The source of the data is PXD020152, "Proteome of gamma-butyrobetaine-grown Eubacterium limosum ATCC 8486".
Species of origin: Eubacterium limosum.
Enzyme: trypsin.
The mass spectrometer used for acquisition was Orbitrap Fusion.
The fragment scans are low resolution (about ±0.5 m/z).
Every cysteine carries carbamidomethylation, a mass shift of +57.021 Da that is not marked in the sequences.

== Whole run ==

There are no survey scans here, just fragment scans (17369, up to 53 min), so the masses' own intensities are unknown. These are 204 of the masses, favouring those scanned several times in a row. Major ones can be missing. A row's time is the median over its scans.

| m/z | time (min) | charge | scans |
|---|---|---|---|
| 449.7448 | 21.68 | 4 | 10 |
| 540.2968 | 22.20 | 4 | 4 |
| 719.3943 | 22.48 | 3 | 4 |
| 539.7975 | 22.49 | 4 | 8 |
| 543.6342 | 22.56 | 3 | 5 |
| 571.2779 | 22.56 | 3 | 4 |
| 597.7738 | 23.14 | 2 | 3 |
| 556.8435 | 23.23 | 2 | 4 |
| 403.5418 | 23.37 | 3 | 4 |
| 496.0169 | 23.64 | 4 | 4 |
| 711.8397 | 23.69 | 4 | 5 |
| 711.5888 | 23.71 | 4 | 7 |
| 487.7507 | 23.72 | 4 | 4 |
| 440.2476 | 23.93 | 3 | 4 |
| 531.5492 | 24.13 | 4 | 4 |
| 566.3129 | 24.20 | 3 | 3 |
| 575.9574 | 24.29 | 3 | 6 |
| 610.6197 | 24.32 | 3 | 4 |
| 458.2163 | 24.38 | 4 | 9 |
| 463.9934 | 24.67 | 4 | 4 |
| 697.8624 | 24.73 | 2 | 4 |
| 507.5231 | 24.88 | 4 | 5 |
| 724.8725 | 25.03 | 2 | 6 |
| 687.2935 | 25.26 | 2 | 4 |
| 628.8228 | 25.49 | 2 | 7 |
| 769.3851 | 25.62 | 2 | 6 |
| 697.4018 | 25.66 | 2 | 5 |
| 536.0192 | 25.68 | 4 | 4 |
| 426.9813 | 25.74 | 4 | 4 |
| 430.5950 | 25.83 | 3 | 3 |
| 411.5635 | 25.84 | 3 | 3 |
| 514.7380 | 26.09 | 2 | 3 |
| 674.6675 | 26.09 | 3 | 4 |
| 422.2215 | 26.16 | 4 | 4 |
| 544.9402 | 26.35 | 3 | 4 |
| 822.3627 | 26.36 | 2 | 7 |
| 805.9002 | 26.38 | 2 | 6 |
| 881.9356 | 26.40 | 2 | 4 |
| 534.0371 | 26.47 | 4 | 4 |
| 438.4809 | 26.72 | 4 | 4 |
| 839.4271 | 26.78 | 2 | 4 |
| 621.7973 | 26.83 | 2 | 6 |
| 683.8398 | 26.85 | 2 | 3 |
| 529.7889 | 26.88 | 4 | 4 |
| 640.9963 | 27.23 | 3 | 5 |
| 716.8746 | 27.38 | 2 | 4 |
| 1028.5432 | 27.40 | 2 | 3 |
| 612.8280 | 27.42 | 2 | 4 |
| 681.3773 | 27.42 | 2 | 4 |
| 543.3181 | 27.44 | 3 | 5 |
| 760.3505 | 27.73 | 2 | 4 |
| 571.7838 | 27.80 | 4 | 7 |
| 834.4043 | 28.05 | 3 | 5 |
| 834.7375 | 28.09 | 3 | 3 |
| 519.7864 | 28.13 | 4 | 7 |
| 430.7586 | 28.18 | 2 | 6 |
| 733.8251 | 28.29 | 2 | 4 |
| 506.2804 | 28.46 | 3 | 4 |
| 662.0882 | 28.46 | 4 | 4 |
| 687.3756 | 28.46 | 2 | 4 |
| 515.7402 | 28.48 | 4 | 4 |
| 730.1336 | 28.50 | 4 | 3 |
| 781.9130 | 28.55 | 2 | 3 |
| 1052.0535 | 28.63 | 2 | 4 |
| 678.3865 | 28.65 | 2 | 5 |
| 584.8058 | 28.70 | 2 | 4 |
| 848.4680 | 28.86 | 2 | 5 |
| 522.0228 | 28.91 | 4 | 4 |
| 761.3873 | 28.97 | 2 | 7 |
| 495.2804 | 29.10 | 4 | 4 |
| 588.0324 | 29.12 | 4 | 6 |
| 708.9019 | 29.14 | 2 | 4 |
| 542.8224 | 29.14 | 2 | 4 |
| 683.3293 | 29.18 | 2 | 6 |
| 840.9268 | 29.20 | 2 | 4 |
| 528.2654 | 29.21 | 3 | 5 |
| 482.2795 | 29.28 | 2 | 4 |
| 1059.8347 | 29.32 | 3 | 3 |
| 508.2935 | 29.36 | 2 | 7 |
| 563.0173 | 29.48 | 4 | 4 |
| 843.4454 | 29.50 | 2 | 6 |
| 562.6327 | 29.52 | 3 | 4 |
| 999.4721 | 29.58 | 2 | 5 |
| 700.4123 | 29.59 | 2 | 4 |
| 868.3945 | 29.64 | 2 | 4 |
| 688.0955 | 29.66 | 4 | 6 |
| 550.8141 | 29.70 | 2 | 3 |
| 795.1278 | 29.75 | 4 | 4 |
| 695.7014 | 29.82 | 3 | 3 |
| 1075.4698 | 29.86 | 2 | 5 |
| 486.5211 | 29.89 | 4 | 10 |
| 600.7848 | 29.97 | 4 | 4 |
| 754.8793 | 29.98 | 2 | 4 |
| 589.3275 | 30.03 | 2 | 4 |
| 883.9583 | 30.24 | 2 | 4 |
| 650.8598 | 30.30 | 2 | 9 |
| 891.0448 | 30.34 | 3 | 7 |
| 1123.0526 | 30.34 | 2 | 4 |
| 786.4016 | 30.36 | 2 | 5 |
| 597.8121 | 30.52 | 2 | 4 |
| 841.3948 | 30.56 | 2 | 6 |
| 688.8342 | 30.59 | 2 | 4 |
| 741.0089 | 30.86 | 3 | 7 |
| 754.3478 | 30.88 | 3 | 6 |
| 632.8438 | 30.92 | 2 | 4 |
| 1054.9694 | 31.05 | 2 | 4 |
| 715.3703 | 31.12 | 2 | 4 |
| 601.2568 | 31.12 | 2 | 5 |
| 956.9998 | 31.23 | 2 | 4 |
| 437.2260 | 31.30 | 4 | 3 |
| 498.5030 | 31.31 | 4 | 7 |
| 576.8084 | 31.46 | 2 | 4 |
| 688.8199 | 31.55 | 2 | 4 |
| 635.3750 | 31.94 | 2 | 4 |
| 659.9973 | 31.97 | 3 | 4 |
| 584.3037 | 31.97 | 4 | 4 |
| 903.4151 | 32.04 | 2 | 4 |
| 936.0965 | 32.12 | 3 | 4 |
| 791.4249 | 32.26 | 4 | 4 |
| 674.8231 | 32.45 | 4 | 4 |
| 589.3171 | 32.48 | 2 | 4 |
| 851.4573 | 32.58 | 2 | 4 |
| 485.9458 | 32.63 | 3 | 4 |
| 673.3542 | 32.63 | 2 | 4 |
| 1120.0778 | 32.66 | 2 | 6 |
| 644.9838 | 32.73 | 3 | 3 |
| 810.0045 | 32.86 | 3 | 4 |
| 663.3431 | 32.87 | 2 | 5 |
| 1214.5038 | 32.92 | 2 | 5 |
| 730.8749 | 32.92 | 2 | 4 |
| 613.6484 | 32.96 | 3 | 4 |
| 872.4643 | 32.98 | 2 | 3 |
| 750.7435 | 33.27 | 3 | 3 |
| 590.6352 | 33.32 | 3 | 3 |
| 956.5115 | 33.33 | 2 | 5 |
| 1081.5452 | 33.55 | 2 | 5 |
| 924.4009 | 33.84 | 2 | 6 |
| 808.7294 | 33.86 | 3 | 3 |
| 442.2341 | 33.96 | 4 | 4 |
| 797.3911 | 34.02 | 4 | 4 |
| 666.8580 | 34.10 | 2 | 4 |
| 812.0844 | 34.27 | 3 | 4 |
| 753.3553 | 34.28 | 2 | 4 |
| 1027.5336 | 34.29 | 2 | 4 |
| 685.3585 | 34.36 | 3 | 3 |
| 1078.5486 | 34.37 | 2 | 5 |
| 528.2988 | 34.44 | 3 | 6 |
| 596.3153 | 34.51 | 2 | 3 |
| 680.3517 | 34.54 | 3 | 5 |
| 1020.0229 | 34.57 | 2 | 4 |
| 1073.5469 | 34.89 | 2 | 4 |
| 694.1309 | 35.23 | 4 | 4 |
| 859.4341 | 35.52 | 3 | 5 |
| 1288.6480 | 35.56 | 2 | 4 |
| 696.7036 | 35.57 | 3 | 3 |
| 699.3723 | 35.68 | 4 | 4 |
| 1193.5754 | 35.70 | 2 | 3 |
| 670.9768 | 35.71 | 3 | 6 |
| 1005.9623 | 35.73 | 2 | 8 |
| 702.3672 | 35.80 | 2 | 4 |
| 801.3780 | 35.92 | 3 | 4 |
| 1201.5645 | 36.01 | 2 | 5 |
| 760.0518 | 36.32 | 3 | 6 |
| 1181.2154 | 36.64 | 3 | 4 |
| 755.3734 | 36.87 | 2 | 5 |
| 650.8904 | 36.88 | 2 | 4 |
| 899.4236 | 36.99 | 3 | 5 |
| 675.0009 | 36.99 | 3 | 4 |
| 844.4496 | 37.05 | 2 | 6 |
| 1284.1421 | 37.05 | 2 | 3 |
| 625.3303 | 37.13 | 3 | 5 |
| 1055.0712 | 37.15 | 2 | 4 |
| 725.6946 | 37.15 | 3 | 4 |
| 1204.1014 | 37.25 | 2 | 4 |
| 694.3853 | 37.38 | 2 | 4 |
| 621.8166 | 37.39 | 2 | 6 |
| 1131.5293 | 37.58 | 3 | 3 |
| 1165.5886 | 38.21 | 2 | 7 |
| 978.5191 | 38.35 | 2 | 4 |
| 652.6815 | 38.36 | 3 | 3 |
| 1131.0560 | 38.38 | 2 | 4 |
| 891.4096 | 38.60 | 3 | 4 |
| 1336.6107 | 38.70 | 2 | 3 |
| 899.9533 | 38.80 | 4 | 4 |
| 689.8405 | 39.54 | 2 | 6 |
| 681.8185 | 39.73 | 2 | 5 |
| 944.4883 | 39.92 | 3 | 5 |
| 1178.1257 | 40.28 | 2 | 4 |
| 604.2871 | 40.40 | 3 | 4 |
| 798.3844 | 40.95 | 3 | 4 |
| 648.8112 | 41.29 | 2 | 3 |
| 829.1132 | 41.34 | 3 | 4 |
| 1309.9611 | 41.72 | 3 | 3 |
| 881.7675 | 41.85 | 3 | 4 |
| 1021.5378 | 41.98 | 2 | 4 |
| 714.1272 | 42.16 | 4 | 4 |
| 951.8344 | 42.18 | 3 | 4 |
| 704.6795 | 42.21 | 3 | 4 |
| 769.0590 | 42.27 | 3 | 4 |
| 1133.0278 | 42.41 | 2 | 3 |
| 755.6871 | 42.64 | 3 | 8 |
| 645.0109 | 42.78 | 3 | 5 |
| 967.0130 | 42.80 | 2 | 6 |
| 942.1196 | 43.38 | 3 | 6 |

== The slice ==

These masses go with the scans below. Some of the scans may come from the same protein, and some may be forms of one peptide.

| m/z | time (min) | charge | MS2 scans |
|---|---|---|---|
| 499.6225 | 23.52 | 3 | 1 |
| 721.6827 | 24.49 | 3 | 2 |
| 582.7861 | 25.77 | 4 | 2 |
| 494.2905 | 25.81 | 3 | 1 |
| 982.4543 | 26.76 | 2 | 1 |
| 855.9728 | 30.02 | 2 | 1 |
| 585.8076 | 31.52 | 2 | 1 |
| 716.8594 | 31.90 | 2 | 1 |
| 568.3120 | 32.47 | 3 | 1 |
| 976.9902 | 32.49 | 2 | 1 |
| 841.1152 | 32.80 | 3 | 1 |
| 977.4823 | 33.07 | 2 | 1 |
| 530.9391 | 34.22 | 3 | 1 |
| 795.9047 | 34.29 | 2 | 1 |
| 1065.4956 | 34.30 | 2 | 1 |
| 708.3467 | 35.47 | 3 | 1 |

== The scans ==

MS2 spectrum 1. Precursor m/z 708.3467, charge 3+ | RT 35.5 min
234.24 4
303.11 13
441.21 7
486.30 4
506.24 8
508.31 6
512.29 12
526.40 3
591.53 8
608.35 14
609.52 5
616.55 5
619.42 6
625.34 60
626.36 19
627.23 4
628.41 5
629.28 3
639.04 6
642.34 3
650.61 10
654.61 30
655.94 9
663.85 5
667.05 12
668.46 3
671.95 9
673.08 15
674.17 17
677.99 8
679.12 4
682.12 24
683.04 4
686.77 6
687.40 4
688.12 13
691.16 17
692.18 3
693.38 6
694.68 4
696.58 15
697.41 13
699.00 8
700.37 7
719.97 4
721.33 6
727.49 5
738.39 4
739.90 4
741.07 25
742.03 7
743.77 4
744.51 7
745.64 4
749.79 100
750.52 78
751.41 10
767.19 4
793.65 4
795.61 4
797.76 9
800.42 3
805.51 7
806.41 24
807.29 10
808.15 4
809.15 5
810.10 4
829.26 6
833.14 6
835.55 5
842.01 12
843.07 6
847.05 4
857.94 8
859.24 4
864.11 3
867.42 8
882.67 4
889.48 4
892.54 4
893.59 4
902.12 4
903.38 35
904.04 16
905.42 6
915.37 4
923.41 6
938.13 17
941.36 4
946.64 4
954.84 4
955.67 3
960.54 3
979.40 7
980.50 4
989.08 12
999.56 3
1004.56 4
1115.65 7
Best hit: VNQVAIGSCTNSSWLDLMK (99%)
From: Aconitate hydratase (B2M23_07205, A0AAC9W2T9)
Marked peaks: 749.79 y13²⁺; 625.34 b6; 806.41 y14²⁺; 626.36 b6+i; 608.35 b6-NH3; 512.29 b5; 842.01 y15²⁺; 989.08 b18²⁺; 857.94 b16-H2O²⁺; 506.24 y4; 979.40 y8; 441.21 b4; 805.51 y6; 619.42 y5; 609.52 b6-NH3+i; 892.54 y7; 980.50 y8+i

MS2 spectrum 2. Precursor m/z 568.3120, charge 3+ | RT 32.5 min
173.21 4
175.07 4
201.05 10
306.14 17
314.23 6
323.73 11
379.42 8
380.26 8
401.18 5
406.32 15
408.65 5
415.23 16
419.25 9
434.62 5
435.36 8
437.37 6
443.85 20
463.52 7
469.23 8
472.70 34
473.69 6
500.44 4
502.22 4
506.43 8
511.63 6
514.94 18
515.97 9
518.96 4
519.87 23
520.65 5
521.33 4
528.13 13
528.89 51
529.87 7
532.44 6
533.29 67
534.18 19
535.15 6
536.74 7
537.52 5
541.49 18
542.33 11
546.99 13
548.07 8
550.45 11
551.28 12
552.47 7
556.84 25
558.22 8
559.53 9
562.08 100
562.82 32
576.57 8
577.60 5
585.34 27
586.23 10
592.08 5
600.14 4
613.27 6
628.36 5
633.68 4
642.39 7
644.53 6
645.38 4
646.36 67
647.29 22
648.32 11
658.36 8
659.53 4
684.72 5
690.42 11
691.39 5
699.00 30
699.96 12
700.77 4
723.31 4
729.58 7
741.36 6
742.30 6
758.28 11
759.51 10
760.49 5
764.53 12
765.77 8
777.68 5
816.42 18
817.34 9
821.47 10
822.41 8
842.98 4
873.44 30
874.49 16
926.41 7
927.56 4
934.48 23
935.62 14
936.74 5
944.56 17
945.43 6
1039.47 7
Best hit: QKEMLQAGGLINLMR as its M+1 isotope (99%)
From: Aconitate hydratase (B2M23_07205, A0AAC9W2T9)
Marked peaks: 562.08 prec-H2O³⁺; 533.29 y4; 646.36 y5; 528.89 b10²⁺; 472.70 y9²⁺ or b9²⁺; 699.00 b13²⁺; 873.44 y8; 585.34 b11²⁺; 647.29 y5+i; 443.85 b8²⁺; 534.18 y4+i; 816.42 y7; 944.56 y9; 306.14 y2; 415.23 b7²⁺; 874.49 y8+i; 406.32 b7-H2O²⁺; 764.53 b14²⁺; 323.73 y5²⁺; 758.28 b6; 817.34 y7+i; 419.25 y3; 536.74 y10²⁺; 642.39 b12²⁺; 437.37 y8²⁺; 613.27 b5-NH3; 945.43 y9+i; 628.36 y5-H2O; 401.18 y3-H2O; 175.07 y1

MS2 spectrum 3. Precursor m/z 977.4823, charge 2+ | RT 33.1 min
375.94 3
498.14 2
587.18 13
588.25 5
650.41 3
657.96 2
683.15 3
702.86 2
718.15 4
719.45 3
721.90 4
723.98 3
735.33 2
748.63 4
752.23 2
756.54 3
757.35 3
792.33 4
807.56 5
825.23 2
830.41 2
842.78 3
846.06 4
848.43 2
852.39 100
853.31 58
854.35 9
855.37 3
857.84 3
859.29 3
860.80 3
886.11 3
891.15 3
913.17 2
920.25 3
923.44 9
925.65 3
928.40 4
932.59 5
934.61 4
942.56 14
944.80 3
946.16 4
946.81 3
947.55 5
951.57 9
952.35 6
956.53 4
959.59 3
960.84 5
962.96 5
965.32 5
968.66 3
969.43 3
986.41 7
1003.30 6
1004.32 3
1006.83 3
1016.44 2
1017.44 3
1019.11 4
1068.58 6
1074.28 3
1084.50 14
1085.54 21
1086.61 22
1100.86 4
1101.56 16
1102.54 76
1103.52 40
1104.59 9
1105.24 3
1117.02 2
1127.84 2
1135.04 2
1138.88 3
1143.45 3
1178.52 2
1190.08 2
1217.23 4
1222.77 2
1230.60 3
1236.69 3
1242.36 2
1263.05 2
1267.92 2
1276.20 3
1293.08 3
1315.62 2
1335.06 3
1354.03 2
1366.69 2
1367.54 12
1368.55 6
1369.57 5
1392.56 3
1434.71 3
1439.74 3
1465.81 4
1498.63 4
Best hit: DFLINDN[+0.9840]AVVPPAPEGER (85%) / DFLIN[+0.9840]DNAVVPPAPEGER (10%)
From: Aconitate hydratase (B2M23_07205, A0AAC9W2T9)
Marked peaks under the best match: 852.39 y8; 1102.54 b10; 853.31 y8+i; 1103.52 b10+i; 1085.54 b10-NH3; 1084.50 b10-H2O; 587.18 y5; 1367.54 b13; 951.57 y9; 986.41 b9-NH3; 1368.55 b13+i; 1003.30 b9; 588.25 y5+i; 718.15 b6; 1004.32 b9+i; 1236.69 y12

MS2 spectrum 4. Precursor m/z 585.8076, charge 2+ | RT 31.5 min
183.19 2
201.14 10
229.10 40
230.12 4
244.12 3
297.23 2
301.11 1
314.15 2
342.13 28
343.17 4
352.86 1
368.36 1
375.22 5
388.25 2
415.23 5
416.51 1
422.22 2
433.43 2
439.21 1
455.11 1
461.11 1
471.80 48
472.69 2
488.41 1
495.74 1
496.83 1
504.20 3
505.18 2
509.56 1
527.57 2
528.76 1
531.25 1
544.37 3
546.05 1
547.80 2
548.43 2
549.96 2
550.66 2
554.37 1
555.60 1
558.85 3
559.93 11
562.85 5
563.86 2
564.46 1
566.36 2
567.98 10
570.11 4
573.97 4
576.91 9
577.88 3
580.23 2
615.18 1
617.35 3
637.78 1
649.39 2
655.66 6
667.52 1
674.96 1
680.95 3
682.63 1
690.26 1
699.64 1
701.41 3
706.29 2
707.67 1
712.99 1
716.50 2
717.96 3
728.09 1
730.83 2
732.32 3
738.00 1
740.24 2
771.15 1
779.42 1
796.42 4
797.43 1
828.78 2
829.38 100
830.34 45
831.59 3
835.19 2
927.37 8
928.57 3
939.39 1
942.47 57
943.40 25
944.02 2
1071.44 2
Best hit: VELPDIEMPK (99%)
From: Aconitate hydratase (B2M23_07205, A0AAC9W2T9)
Marked peaks: 829.38 y7; 942.47 y8; 471.80 y8²⁺; 830.34 y7+i; 229.10 b2; 342.13 b3; 943.40 y8+i; 201.14 a2; 576.91 prec-H2O²⁺; 927.37 b8; 415.23 y7²⁺; 375.22 y3; 796.42 b7; 617.35 y5; 244.12 y2; 732.32 y6; 504.20 y4; 928.57 b8+i; 797.43 b7+i

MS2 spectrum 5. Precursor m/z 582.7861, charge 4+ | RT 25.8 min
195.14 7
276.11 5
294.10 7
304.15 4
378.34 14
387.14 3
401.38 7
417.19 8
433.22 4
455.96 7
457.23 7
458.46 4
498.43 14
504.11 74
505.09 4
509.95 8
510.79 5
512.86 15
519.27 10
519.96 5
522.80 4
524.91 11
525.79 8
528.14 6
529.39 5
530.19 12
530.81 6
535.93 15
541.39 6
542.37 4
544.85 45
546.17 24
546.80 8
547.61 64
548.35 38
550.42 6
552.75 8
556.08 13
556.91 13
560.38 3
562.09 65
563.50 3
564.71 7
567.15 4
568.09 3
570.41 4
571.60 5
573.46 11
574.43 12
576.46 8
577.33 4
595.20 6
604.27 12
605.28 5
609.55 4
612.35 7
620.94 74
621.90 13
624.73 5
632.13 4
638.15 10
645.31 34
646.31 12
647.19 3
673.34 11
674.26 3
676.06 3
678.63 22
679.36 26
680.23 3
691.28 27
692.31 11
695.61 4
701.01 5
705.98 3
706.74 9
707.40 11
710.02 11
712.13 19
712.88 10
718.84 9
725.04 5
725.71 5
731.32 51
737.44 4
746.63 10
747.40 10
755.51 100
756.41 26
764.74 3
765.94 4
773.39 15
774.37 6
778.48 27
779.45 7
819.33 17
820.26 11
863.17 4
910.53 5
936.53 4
Best hit: HGVYFSKPGN[+0.9840]GICHQVEIER (98%)
From: Aconitate hydratase (B2M23_07205, A0AAC9W2T9)
Marked peaks: 755.51 y13²⁺; 504.11 y13³⁺; 620.94 y10²⁺; 562.09 b15³⁺; 731.32 y19³⁺; 544.85 b10²⁺; 645.31 y5; 778.48 b14²⁺; 691.28 b6; 546.17 y4; 819.33 b7 or y14²⁺; 535.93 y8²⁺ or b10-H2O²⁺; 773.39 y6; 604.27 b5; 646.31 y5+i; 573.46 b11²⁺; 692.31 b6+i; 710.02 b13²⁺; 706.74 y12²⁺; 417.19 y3; 457.23 b4; 294.10 b3; 195.14 b2; 774.37 y6+i; 605.28 b5+i; 276.11 b3-H2O; 910.53 y7; 304.15 y2; 936.53 y16²⁺

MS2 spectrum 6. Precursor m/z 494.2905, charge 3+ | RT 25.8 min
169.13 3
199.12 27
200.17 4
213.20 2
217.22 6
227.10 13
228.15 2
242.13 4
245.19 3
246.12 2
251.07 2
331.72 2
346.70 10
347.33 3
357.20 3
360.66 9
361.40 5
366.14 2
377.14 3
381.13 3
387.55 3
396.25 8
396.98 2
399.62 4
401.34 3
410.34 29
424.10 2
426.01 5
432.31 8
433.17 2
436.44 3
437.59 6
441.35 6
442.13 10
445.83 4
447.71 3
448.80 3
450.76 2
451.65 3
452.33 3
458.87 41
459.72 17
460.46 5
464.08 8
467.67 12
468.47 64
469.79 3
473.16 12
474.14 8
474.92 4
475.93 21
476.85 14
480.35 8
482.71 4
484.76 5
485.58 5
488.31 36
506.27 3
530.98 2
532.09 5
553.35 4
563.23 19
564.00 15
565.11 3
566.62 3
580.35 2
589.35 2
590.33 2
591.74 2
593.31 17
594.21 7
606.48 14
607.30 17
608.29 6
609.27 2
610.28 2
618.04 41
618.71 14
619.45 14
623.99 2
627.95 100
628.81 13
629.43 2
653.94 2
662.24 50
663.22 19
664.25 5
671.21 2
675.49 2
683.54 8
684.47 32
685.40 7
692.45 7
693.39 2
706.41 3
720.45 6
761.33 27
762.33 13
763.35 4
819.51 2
Best hit: IIKDHLVVGEMVK (99%)
From: Aconitate hydratase (B2M23_07205, A0AAC9W2T9)
Marked peaks: 627.95 y11²⁺; 662.24 y6; 618.04 b11²⁺; 684.47 y12²⁺; 410.34 b7²⁺; 761.33 y7; 199.12 a2; 563.23 y5; 663.22 y6+i; 607.30 b5; 762.33 y7+i; 227.10 b2; 360.66 b6²⁺; 608.29 b5+i; 720.45 b6; 377.14 y3; 381.13 y7²⁺

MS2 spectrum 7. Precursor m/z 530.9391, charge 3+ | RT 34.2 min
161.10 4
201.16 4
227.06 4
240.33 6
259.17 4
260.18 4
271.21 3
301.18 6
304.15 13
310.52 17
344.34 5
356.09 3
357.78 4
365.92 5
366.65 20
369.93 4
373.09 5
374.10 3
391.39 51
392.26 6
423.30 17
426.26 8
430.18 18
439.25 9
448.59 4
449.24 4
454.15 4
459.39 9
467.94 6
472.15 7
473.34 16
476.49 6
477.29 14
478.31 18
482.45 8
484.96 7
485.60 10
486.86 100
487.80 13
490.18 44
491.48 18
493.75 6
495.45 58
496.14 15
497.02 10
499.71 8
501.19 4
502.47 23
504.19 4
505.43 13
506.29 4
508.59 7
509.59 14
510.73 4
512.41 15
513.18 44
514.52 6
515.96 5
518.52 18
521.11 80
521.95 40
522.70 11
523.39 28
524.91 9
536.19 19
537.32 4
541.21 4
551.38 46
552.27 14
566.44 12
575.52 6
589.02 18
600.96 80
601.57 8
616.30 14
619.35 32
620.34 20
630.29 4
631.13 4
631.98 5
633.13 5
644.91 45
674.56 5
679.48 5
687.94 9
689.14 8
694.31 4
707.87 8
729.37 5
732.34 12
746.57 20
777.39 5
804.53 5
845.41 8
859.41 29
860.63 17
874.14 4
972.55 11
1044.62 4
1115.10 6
Best hit: NEEYPLLIEVSER (99%)
From: Aconitate hydratase (B2M23_07205, A0AAC9W2T9)
Marked peaks: 486.86 b8²⁺; 600.96 b10²⁺; 391.39 y3; 551.38 b9²⁺; 490.18 y4; 619.35 y5; 859.41 b7; 366.65 y6²⁺; 536.19 b4; 430.18 b7²⁺; 423.30 y7²⁺; 473.34 y4-NH3; 616.30 b5-NH3; 304.15 y2; 732.34 y6; 972.55 b8; 845.41 y7; 392.26 y3+i; 674.56 y11²⁺; 537.32 b4+i; 227.06 b2-NH3; 356.09 b3-NH3

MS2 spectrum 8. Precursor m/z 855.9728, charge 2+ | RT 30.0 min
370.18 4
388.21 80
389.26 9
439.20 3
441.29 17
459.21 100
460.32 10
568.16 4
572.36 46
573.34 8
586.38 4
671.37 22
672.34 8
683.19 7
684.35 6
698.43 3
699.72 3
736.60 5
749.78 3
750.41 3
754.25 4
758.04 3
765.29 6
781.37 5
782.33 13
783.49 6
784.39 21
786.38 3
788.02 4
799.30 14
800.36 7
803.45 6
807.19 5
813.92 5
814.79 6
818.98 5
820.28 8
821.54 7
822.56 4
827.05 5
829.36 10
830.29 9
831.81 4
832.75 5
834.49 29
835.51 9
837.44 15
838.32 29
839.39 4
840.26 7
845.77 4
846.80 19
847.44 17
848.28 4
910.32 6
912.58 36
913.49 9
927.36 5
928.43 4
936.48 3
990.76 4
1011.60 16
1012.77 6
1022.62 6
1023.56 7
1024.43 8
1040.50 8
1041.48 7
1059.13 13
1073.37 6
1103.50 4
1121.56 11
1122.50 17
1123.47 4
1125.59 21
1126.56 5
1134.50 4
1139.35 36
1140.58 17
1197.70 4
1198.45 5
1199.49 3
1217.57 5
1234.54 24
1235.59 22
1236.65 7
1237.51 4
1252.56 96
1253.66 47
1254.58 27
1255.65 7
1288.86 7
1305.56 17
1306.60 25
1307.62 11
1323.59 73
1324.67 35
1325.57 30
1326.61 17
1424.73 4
Best hit: GQTVAENVQLVIAPGSK (99%)
From: Aconitate hydratase (B2M23_07205, A0AAC9W2T9)
Marked peaks: 459.21 y5; 1252.56 b12; 388.21 y4; 1323.59 b13; 1253.66 b12+i; 572.36 y6; 1139.35 b11; 912.58 y9; 1324.67 b13+i; 1306.60 b13-NH3; 1234.54 b12-H2O; 671.37 y7; 1125.59 y11; 784.39 y8; 846.80 prec-H2O²⁺; 1122.50 b11-NH3; 1305.56 b13-H2O; 441.29 y5-H2O; 1011.60 y10; 799.30 b8; 782.33 b8-NH3; 1121.56 b11-H2O; 1307.62 b13-NH3+i; 460.32 y5+i; 389.26 y4+i; 913.49 y9+i; 573.34 y6+i; 1040.50 b10; 800.36 b8+i; 683.19 b7-NH3; 1023.56 b10-NH3; 783.49 b8-NH3+i; 1012.77 y10+i; 910.32 b9-NH3; 1126.56 y11+i; 927.36 b9; 781.37 b8-H2O; 1123.47 b11-NH3+i; 1424.73 y14; 370.18 y4-H2O; 568.16 b6-H2O; 928.43 b9+i; 586.38 b6; 439.20 b5-H2O

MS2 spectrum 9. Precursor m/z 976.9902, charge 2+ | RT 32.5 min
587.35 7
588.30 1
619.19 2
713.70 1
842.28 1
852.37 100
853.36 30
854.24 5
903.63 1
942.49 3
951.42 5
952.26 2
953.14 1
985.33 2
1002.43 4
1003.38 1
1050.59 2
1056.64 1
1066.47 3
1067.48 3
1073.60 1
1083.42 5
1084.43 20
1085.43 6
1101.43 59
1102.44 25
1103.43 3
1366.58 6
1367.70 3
Against scan 3, this peptide measures about 0.98 Da lighter. Shared peaks include that scan's y5, y8 and y9.
Best hit: DFLINDNAVVPPAPEGER (60%) / something else (40%)
From: Aconitate hydratase (B2M23_07205, A0AAC9W2T9), if the peptide is right
Marked peaks: 852.37 y8; 1101.43 b10; 853.36 y8+i; 1102.44 b10+i; 1084.43 b10-NH3; 587.35 y5; 1366.58 b13; 1085.43 b10-NH3+i; 951.42 y9; 1083.42 b10-H2O; 1002.43 b9; 1367.70 b13+i; 952.26 y9+i; 588.30 y5+i; 1003.38 b9+i

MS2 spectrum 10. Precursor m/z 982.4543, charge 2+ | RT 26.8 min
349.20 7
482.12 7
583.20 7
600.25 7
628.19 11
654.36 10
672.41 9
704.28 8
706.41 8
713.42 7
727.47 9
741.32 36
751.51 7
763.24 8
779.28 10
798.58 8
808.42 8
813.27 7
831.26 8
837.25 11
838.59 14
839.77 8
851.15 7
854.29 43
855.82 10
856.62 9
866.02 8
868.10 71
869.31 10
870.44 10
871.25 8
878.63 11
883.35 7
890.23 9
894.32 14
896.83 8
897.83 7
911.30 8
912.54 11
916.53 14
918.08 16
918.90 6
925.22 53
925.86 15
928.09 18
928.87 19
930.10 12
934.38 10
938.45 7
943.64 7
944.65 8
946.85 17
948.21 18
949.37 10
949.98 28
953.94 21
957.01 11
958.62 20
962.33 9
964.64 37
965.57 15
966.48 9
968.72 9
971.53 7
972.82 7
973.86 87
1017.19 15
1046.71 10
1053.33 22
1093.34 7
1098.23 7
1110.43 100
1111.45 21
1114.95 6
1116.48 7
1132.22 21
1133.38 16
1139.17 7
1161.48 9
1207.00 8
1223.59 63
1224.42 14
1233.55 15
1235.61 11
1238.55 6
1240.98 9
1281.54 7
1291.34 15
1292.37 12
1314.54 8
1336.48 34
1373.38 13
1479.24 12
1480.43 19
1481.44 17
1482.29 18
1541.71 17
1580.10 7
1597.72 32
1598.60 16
Best hit: DNHGGFIIGGQNYGQGSSR (99%)
From: Aconitate hydratase (B2M23_07205, A0AAC9W2T9)
Marked peaks: 1110.43 y11; 868.10 y17²⁺ or y8; 1223.59 y12; 925.22 y18²⁺; 854.29 b8; 741.32 b7; 1336.48 y13; 1597.72 y16; 1053.33 y10; 1111.45 y11+i; 894.32 b9-NH3; 1224.42 y12+i; 1373.38 b13; 837.25 b8-NH3; 628.19 b6; 911.30 b9; 1093.34 y11-NH3; 600.25 a6; 713.42 a7; 851.15 y8-NH3; 883.35 a9; 349.20 y3

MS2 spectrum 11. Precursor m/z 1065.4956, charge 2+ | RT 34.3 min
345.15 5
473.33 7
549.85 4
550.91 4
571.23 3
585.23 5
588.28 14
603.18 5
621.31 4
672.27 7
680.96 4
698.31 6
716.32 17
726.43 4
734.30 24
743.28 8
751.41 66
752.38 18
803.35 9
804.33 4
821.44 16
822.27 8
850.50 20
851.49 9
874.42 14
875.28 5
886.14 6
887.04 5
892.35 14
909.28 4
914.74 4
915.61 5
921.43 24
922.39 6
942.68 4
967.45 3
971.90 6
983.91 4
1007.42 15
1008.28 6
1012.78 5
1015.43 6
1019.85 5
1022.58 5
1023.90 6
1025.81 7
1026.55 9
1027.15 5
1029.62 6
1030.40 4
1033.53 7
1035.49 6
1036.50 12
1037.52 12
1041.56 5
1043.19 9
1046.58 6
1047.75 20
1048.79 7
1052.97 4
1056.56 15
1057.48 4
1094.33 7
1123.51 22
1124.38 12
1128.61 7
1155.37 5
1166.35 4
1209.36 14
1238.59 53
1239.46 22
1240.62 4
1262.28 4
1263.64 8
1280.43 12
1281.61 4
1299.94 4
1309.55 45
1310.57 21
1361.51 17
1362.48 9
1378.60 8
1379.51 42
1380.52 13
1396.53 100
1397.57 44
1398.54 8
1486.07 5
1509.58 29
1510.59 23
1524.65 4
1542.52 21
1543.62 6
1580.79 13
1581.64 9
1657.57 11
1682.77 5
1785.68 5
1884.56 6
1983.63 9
Best hit: GEDFTALSADSDAVYDQVVK (99%)
From: Aconitate hydratase (B2M23_07205, A0AAC9W2T9)
Marked peaks: 1396.53 y13; 751.41 y6; 1238.59 y11; 1309.55 y12; 1397.57 y13+i; 1379.51 b14; 1509.58 y14; 921.43 y8; 734.30 b7; 1510.59 y14+i; 1239.46 y11+i; 1123.51 y10; 1542.52 b15; 1310.57 y12+i; 850.50 y7; 752.38 y6+i; 716.32 b7-H2O; 1361.51 b14-H2O; 821.44 b8; 1056.56 prec-H2O²⁺; 1007.42 b10; 1209.36 b12; 588.28 y5; 874.42 b9-H2O; 892.35 b9; 1380.52 b14+i; 1580.79 y15; 1124.38 y10+i; 1036.50 y9; 1280.43 b13; 1657.57 b16; 1581.64 y15+i; 851.49 y7+i; 803.35 b8-H2O; 1362.48 b14-H2O+i; 1378.60 y13-H2O; 822.27 b8+i; 473.33 y4; 1094.33 b11; 922.39 y8+i; 1008.28 b10+i; 1543.62 b15+i; 603.18 b6-H2O; 1785.68 b17; 345.15 y3; 621.31 b6; 1281.61 b13+i; 1524.65 b15-H2O; 571.23 y5-NH3

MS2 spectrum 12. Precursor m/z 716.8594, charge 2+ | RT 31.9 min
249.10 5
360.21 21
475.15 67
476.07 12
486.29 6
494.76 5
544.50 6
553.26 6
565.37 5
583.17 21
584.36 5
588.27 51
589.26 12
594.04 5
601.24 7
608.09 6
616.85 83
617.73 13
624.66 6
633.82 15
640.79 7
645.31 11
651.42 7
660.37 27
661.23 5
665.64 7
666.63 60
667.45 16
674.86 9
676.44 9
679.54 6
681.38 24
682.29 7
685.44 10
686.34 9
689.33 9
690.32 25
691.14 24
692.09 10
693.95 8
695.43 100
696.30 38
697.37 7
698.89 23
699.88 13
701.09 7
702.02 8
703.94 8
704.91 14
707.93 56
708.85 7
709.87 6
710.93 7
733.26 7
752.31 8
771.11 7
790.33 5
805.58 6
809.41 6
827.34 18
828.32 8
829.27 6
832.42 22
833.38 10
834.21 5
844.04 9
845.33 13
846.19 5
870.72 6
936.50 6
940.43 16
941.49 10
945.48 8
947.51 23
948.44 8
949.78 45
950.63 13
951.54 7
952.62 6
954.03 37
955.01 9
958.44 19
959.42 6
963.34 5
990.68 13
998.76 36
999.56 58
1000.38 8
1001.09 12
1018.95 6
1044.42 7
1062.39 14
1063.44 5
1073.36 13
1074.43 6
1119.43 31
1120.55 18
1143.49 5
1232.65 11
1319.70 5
Best hit: ISLGDDLMIDNAR (99%)
From: Aconitate hydratase (B2M23_07205, A0AAC9W2T9)
Marked peaks: 616.85 y11²⁺; 475.15 y4; 707.93 prec-H2O²⁺; 588.27 y5; 1119.43 y10; 660.37 y12²⁺; 947.51 y8; 832.42 y7; 583.17 b6-H2O; 360.21 y3; 958.44 b9; 827.34 b8-H2O; 1120.55 y10+i; 940.43 b9-H2O; 1062.39 y9; 845.33 b8; 1073.36 b10; 476.07 y4+i; 589.26 y5+i; 1232.65 y11; 941.49 b9-H2O+i; 833.38 y7+i; 948.44 y8+i; 828.32 b8-H2O+i; 1044.42 y9-H2O; 601.24 b6; 959.42 b9+i; 486.29 b5; 1074.43 b10+i; 1063.44 y9+i; 846.19 b8+i; 584.36 b6-H2O+i; 1319.70 y12

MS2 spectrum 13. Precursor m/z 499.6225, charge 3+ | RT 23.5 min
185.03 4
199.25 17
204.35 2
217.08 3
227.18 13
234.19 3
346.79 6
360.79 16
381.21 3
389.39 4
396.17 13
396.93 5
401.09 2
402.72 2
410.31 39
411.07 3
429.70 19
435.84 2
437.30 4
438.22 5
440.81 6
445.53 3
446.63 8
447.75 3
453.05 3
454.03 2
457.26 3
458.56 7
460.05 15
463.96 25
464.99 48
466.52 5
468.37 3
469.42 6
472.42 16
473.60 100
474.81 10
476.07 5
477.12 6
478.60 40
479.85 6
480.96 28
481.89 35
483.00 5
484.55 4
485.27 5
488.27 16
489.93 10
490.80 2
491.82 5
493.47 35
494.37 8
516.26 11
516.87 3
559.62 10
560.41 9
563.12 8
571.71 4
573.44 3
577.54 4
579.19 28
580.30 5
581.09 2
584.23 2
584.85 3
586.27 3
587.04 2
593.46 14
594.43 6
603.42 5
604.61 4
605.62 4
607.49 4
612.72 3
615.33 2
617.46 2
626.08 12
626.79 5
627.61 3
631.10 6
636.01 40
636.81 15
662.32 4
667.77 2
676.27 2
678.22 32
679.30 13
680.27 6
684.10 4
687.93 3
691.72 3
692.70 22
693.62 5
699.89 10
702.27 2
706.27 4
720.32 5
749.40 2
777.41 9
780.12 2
Relative to scan 6, this peptide measures about 16.00 Da heavier. Shared peaks include scan 6's b2, b6, b6²⁺ and b7²⁺. Moved by the same mass, divided by the ion's charge: that scan's y5 to 579.19, y6 to 678.22, y7 to 777.41, y11²⁺ to 636.01, y12²⁺ to 692.70.
Best hit: IIKDHLVVGEM[+15.9949]VK (99%)
From: Aconitate hydratase (B2M23_07205, A0AAC9W2T9)
Marked peaks: 636.01 y11²⁺; 410.31 b7²⁺; 493.47 prec-H2O³⁺; 678.22 y6; 579.19 y5; 692.70 y12²⁺; 199.25 a2; 488.27 b9²⁺; 360.79 b6²⁺; 460.05 b8²⁺; 227.18 b2; 679.30 y6+i; 777.41 y7; 580.30 y5+i; 720.32 b6

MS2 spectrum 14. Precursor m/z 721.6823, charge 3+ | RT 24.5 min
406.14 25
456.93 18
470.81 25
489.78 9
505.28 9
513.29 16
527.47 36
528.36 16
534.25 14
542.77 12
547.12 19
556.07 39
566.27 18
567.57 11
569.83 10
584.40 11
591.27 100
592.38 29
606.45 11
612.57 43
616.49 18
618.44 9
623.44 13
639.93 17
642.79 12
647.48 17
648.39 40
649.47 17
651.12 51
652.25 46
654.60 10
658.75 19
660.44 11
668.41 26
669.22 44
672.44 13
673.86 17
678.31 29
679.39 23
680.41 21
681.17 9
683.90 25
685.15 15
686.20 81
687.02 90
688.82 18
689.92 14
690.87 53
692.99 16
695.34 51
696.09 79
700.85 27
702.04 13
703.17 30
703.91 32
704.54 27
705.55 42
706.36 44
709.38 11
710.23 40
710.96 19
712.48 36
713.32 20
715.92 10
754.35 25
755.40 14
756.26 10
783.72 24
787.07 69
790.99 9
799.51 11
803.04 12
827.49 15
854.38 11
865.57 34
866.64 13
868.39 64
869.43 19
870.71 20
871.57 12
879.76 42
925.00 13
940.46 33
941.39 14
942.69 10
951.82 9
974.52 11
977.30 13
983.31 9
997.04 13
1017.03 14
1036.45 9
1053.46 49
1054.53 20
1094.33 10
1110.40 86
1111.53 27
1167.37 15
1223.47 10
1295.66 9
Compared with scan 10, this peptide measures about 199.13 Da heavier. The peaks in common include scan 10's y10, y11, y12 and y18²⁺. Shifted by that mass: scan 10's b7 to 940.46 (b9 here).
Best hit: AKDNHGGFIIGGQNYGQGSSR (99%)
From: Aconitate hydratase (B2M23_07205, A0AAC9W2T9)
Marked peaks: 591.27 y6; 1110.40 y11; 787.07 b15²⁺; 868.39 y8; 1053.46 y10; 669.22 y13²⁺; 612.57 y12²⁺; 705.55 b14²⁺; 879.76 b17²⁺; 648.39 b13²⁺; 556.07 b11²⁺ or y11²⁺; 527.47 y10²⁺ or b10²⁺; 940.46 b9; 592.38 y6+i; 1111.53 y11+i; 754.35 y7; 406.14 y4; 470.81 b9²⁺ or b14³⁺; 1054.53 y10+i; 869.43 y8+i; 566.27 b5; 534.25 y5; 755.40 y7+i; 941.39 b9+i; 925.00 y18²⁺; 799.51 y16²⁺; 584.40 b12²⁺; 1223.47 y12; 1295.66 b13

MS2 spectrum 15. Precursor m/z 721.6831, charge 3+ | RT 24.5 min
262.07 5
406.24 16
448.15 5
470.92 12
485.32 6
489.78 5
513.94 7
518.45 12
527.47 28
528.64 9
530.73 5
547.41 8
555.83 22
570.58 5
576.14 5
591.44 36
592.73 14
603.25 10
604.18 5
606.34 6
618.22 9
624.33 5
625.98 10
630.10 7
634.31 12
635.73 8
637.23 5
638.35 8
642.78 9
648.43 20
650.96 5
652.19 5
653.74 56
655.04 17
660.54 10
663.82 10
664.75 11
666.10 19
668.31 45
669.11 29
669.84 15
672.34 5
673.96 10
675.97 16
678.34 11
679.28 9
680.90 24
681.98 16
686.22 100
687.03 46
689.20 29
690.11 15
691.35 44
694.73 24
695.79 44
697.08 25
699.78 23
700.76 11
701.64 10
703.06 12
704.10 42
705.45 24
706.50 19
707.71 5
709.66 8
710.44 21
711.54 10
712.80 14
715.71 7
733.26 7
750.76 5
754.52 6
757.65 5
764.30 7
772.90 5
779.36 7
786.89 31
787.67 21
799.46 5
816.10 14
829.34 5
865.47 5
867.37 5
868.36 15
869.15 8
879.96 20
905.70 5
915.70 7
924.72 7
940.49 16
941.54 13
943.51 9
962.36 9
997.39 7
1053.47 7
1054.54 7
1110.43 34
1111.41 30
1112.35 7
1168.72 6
Same precursor as scan 14 and at about the same time. The peaks in common include that scan's b9, b13²⁺, b14²⁺, b15²⁺, y4, y6 and y8.
Best hit: AKDNHGGFIIGGQNYGQGSSR (99%)
From: Aconitate hydratase (B2M23_07205, A0AAC9W2T9)
Marked peaks: 591.44 y6; 1110.43 y11 or b11; 786.89 b15²⁺; 527.47 b10²⁺ or y10²⁺; 705.45 b14²⁺; 555.83 y11²⁺ or b11²⁺; 648.43 b13²⁺; 406.24 y4; 940.49 b9; 868.36 y8; 470.92 b9²⁺ or b14³⁺; 663.82 b20³⁺; 262.07 y2

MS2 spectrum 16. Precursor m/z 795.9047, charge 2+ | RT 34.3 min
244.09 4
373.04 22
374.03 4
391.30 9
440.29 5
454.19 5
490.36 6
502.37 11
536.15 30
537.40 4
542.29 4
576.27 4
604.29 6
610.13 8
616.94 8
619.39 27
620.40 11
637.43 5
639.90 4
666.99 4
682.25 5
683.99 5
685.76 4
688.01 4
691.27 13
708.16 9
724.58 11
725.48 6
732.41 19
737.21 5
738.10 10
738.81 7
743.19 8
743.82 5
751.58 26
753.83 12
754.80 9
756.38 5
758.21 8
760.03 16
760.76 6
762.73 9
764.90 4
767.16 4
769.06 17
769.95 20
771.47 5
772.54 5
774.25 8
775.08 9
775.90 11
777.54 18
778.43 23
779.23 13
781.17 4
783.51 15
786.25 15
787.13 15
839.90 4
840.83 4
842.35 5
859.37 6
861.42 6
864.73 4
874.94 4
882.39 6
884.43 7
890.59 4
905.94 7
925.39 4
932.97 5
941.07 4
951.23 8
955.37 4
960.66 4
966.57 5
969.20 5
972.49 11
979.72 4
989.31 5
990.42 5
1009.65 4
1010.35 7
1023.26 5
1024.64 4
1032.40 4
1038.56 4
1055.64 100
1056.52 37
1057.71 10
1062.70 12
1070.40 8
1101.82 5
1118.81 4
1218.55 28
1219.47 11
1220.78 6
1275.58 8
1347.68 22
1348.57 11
Same neutral mass as scan 7, at another charge and at about the same time. Shared peaks include scan 7's b4, b7, b8, y3, y4, y5 and y6.
Best hit: NEEYPLLIEVSER (99%)
From: Aconitate hydratase (B2M23_07205, A0AAC9W2T9)
Marked peaks: 1055.64 y9; 1056.52 y9+i; 536.15 b4; 1218.55 y10; 619.39 y5; 373.04 b3; 1347.68 y11; 732.41 y6; 787.13 prec-H2O²⁺; 1219.47 y10+i; 972.49 b8; 620.40 y5+i; 1348.57 y11+i; 391.30 y3; 859.37 b7; 490.36 y4; 842.35 b7-NH3; 955.37 b8-NH3; 244.09 b2; 1038.56 y9-NH3; 374.03 b3+i

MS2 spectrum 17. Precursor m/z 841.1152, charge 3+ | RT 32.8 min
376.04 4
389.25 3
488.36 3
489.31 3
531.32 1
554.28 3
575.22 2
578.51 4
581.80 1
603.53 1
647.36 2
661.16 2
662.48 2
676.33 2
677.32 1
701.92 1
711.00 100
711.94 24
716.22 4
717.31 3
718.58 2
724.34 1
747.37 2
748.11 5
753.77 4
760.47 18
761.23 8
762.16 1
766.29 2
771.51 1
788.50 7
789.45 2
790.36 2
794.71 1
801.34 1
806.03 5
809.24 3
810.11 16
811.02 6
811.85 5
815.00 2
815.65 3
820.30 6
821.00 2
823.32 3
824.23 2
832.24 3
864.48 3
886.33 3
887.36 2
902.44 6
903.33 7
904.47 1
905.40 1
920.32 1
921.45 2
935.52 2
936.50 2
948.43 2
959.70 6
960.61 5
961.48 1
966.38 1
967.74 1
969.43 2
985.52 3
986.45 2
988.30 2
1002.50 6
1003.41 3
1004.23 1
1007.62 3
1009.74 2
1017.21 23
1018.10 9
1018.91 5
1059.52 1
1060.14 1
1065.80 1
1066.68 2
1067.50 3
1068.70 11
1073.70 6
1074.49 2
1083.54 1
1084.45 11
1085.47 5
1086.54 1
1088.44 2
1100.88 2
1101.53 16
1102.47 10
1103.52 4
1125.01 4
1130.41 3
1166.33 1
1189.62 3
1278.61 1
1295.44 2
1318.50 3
Best hit: DFLINDNAVVPPAPEGERVEVIK (99%)
From: Aconitate hydratase (B2M23_07205, A0AAC9W2T9)
Marked peaks: 711.00 y13²⁺; 1017.21 y19²⁺; 760.47 y14²⁺; 1101.53 b10; 810.11 y15²⁺; 1084.45 b10-NH3; 1102.47 b10+i; 903.33 b8; 902.44 y17²⁺; 1002.50 b9; 1085.47 b10-NH3+i; 376.04 b3; 886.33 b8-NH3; 832.24 b7; 489.31 b4; 488.36 y4; 1003.41 b9+i; 662.48 y12²⁺; 887.36 b8-NH3+i; 904.47 b8+i

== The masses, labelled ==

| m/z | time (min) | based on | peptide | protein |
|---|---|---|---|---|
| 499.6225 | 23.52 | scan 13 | IIKDHLVVGEM[+15.9949]VK | Aconitate hydratase (A0AAC9W2T9) |
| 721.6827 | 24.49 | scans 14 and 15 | AKDNHGGFIIGGQNYGQGSSR | Aconitate hydratase (A0AAC9W2T9) |
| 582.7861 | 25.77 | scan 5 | HGVYFSKPGN[+0.9840]GICHQVEIER | Aconitate hydratase (A0AAC9W2T9) |
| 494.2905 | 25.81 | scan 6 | IIKDHLVVGEMVK | Aconitate hydratase (A0AAC9W2T9) |
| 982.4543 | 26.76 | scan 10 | DNHGGFIIGGQNYGQGSSR | Aconitate hydratase (A0AAC9W2T9) |
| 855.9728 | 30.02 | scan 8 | GQTVAENVQLVIAPGSK | Aconitate hydratase (A0AAC9W2T9) |
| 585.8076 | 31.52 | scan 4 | VELPDIEMPK | Aconitate hydratase (A0AAC9W2T9) |
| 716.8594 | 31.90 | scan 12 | ISLGDDLMIDNAR | Aconitate hydratase (A0AAC9W2T9) |
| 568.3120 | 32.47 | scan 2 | QKEMLQAGGLINLMR as its M+1 isotope | Aconitate hydratase (A0AAC9W2T9) |
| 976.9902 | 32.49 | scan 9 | DFLINDNAVVPPAPEGER (uncertain) | Aconitate hydratase (A0AAC9W2T9), if the peptide is right |
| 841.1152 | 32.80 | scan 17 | DFLINDNAVVPPAPEGERVEVIK | Aconitate hydratase (A0AAC9W2T9) |
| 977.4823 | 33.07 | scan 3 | DFLINDN[+0.9840]AVVPPAPEGER (site uncertain) | Aconitate hydratase (A0AAC9W2T9) |
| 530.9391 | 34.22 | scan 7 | NEEYPLLIEVSER | Aconitate hydratase (A0AAC9W2T9) |
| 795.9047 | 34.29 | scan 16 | NEEYPLLIEVSER | Aconitate hydratase (A0AAC9W2T9) |
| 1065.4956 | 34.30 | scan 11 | GEDFTALSADSDAVYDQVVK | Aconitate hydratase (A0AAC9W2T9) |
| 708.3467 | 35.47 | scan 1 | VNQVAIGSCTNSSWLDLMK | Aconitate hydratase (A0AAC9W2T9) |

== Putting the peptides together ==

- Scans 1, 2, 3, 4, 5, 6, 7, 8, 10, 11, 12, 13, 14, 15, 16 and 17: 13 peptides of Aconitate hydratase (B2M23_07205, A0AAC9W2T9). These scans cover residues 9-21, 88-107, 240-259, 289-307, 314-330, 416-448, 515-535, 582-594 and 610-637 of its 640 residues. Scan 9 may belong here too.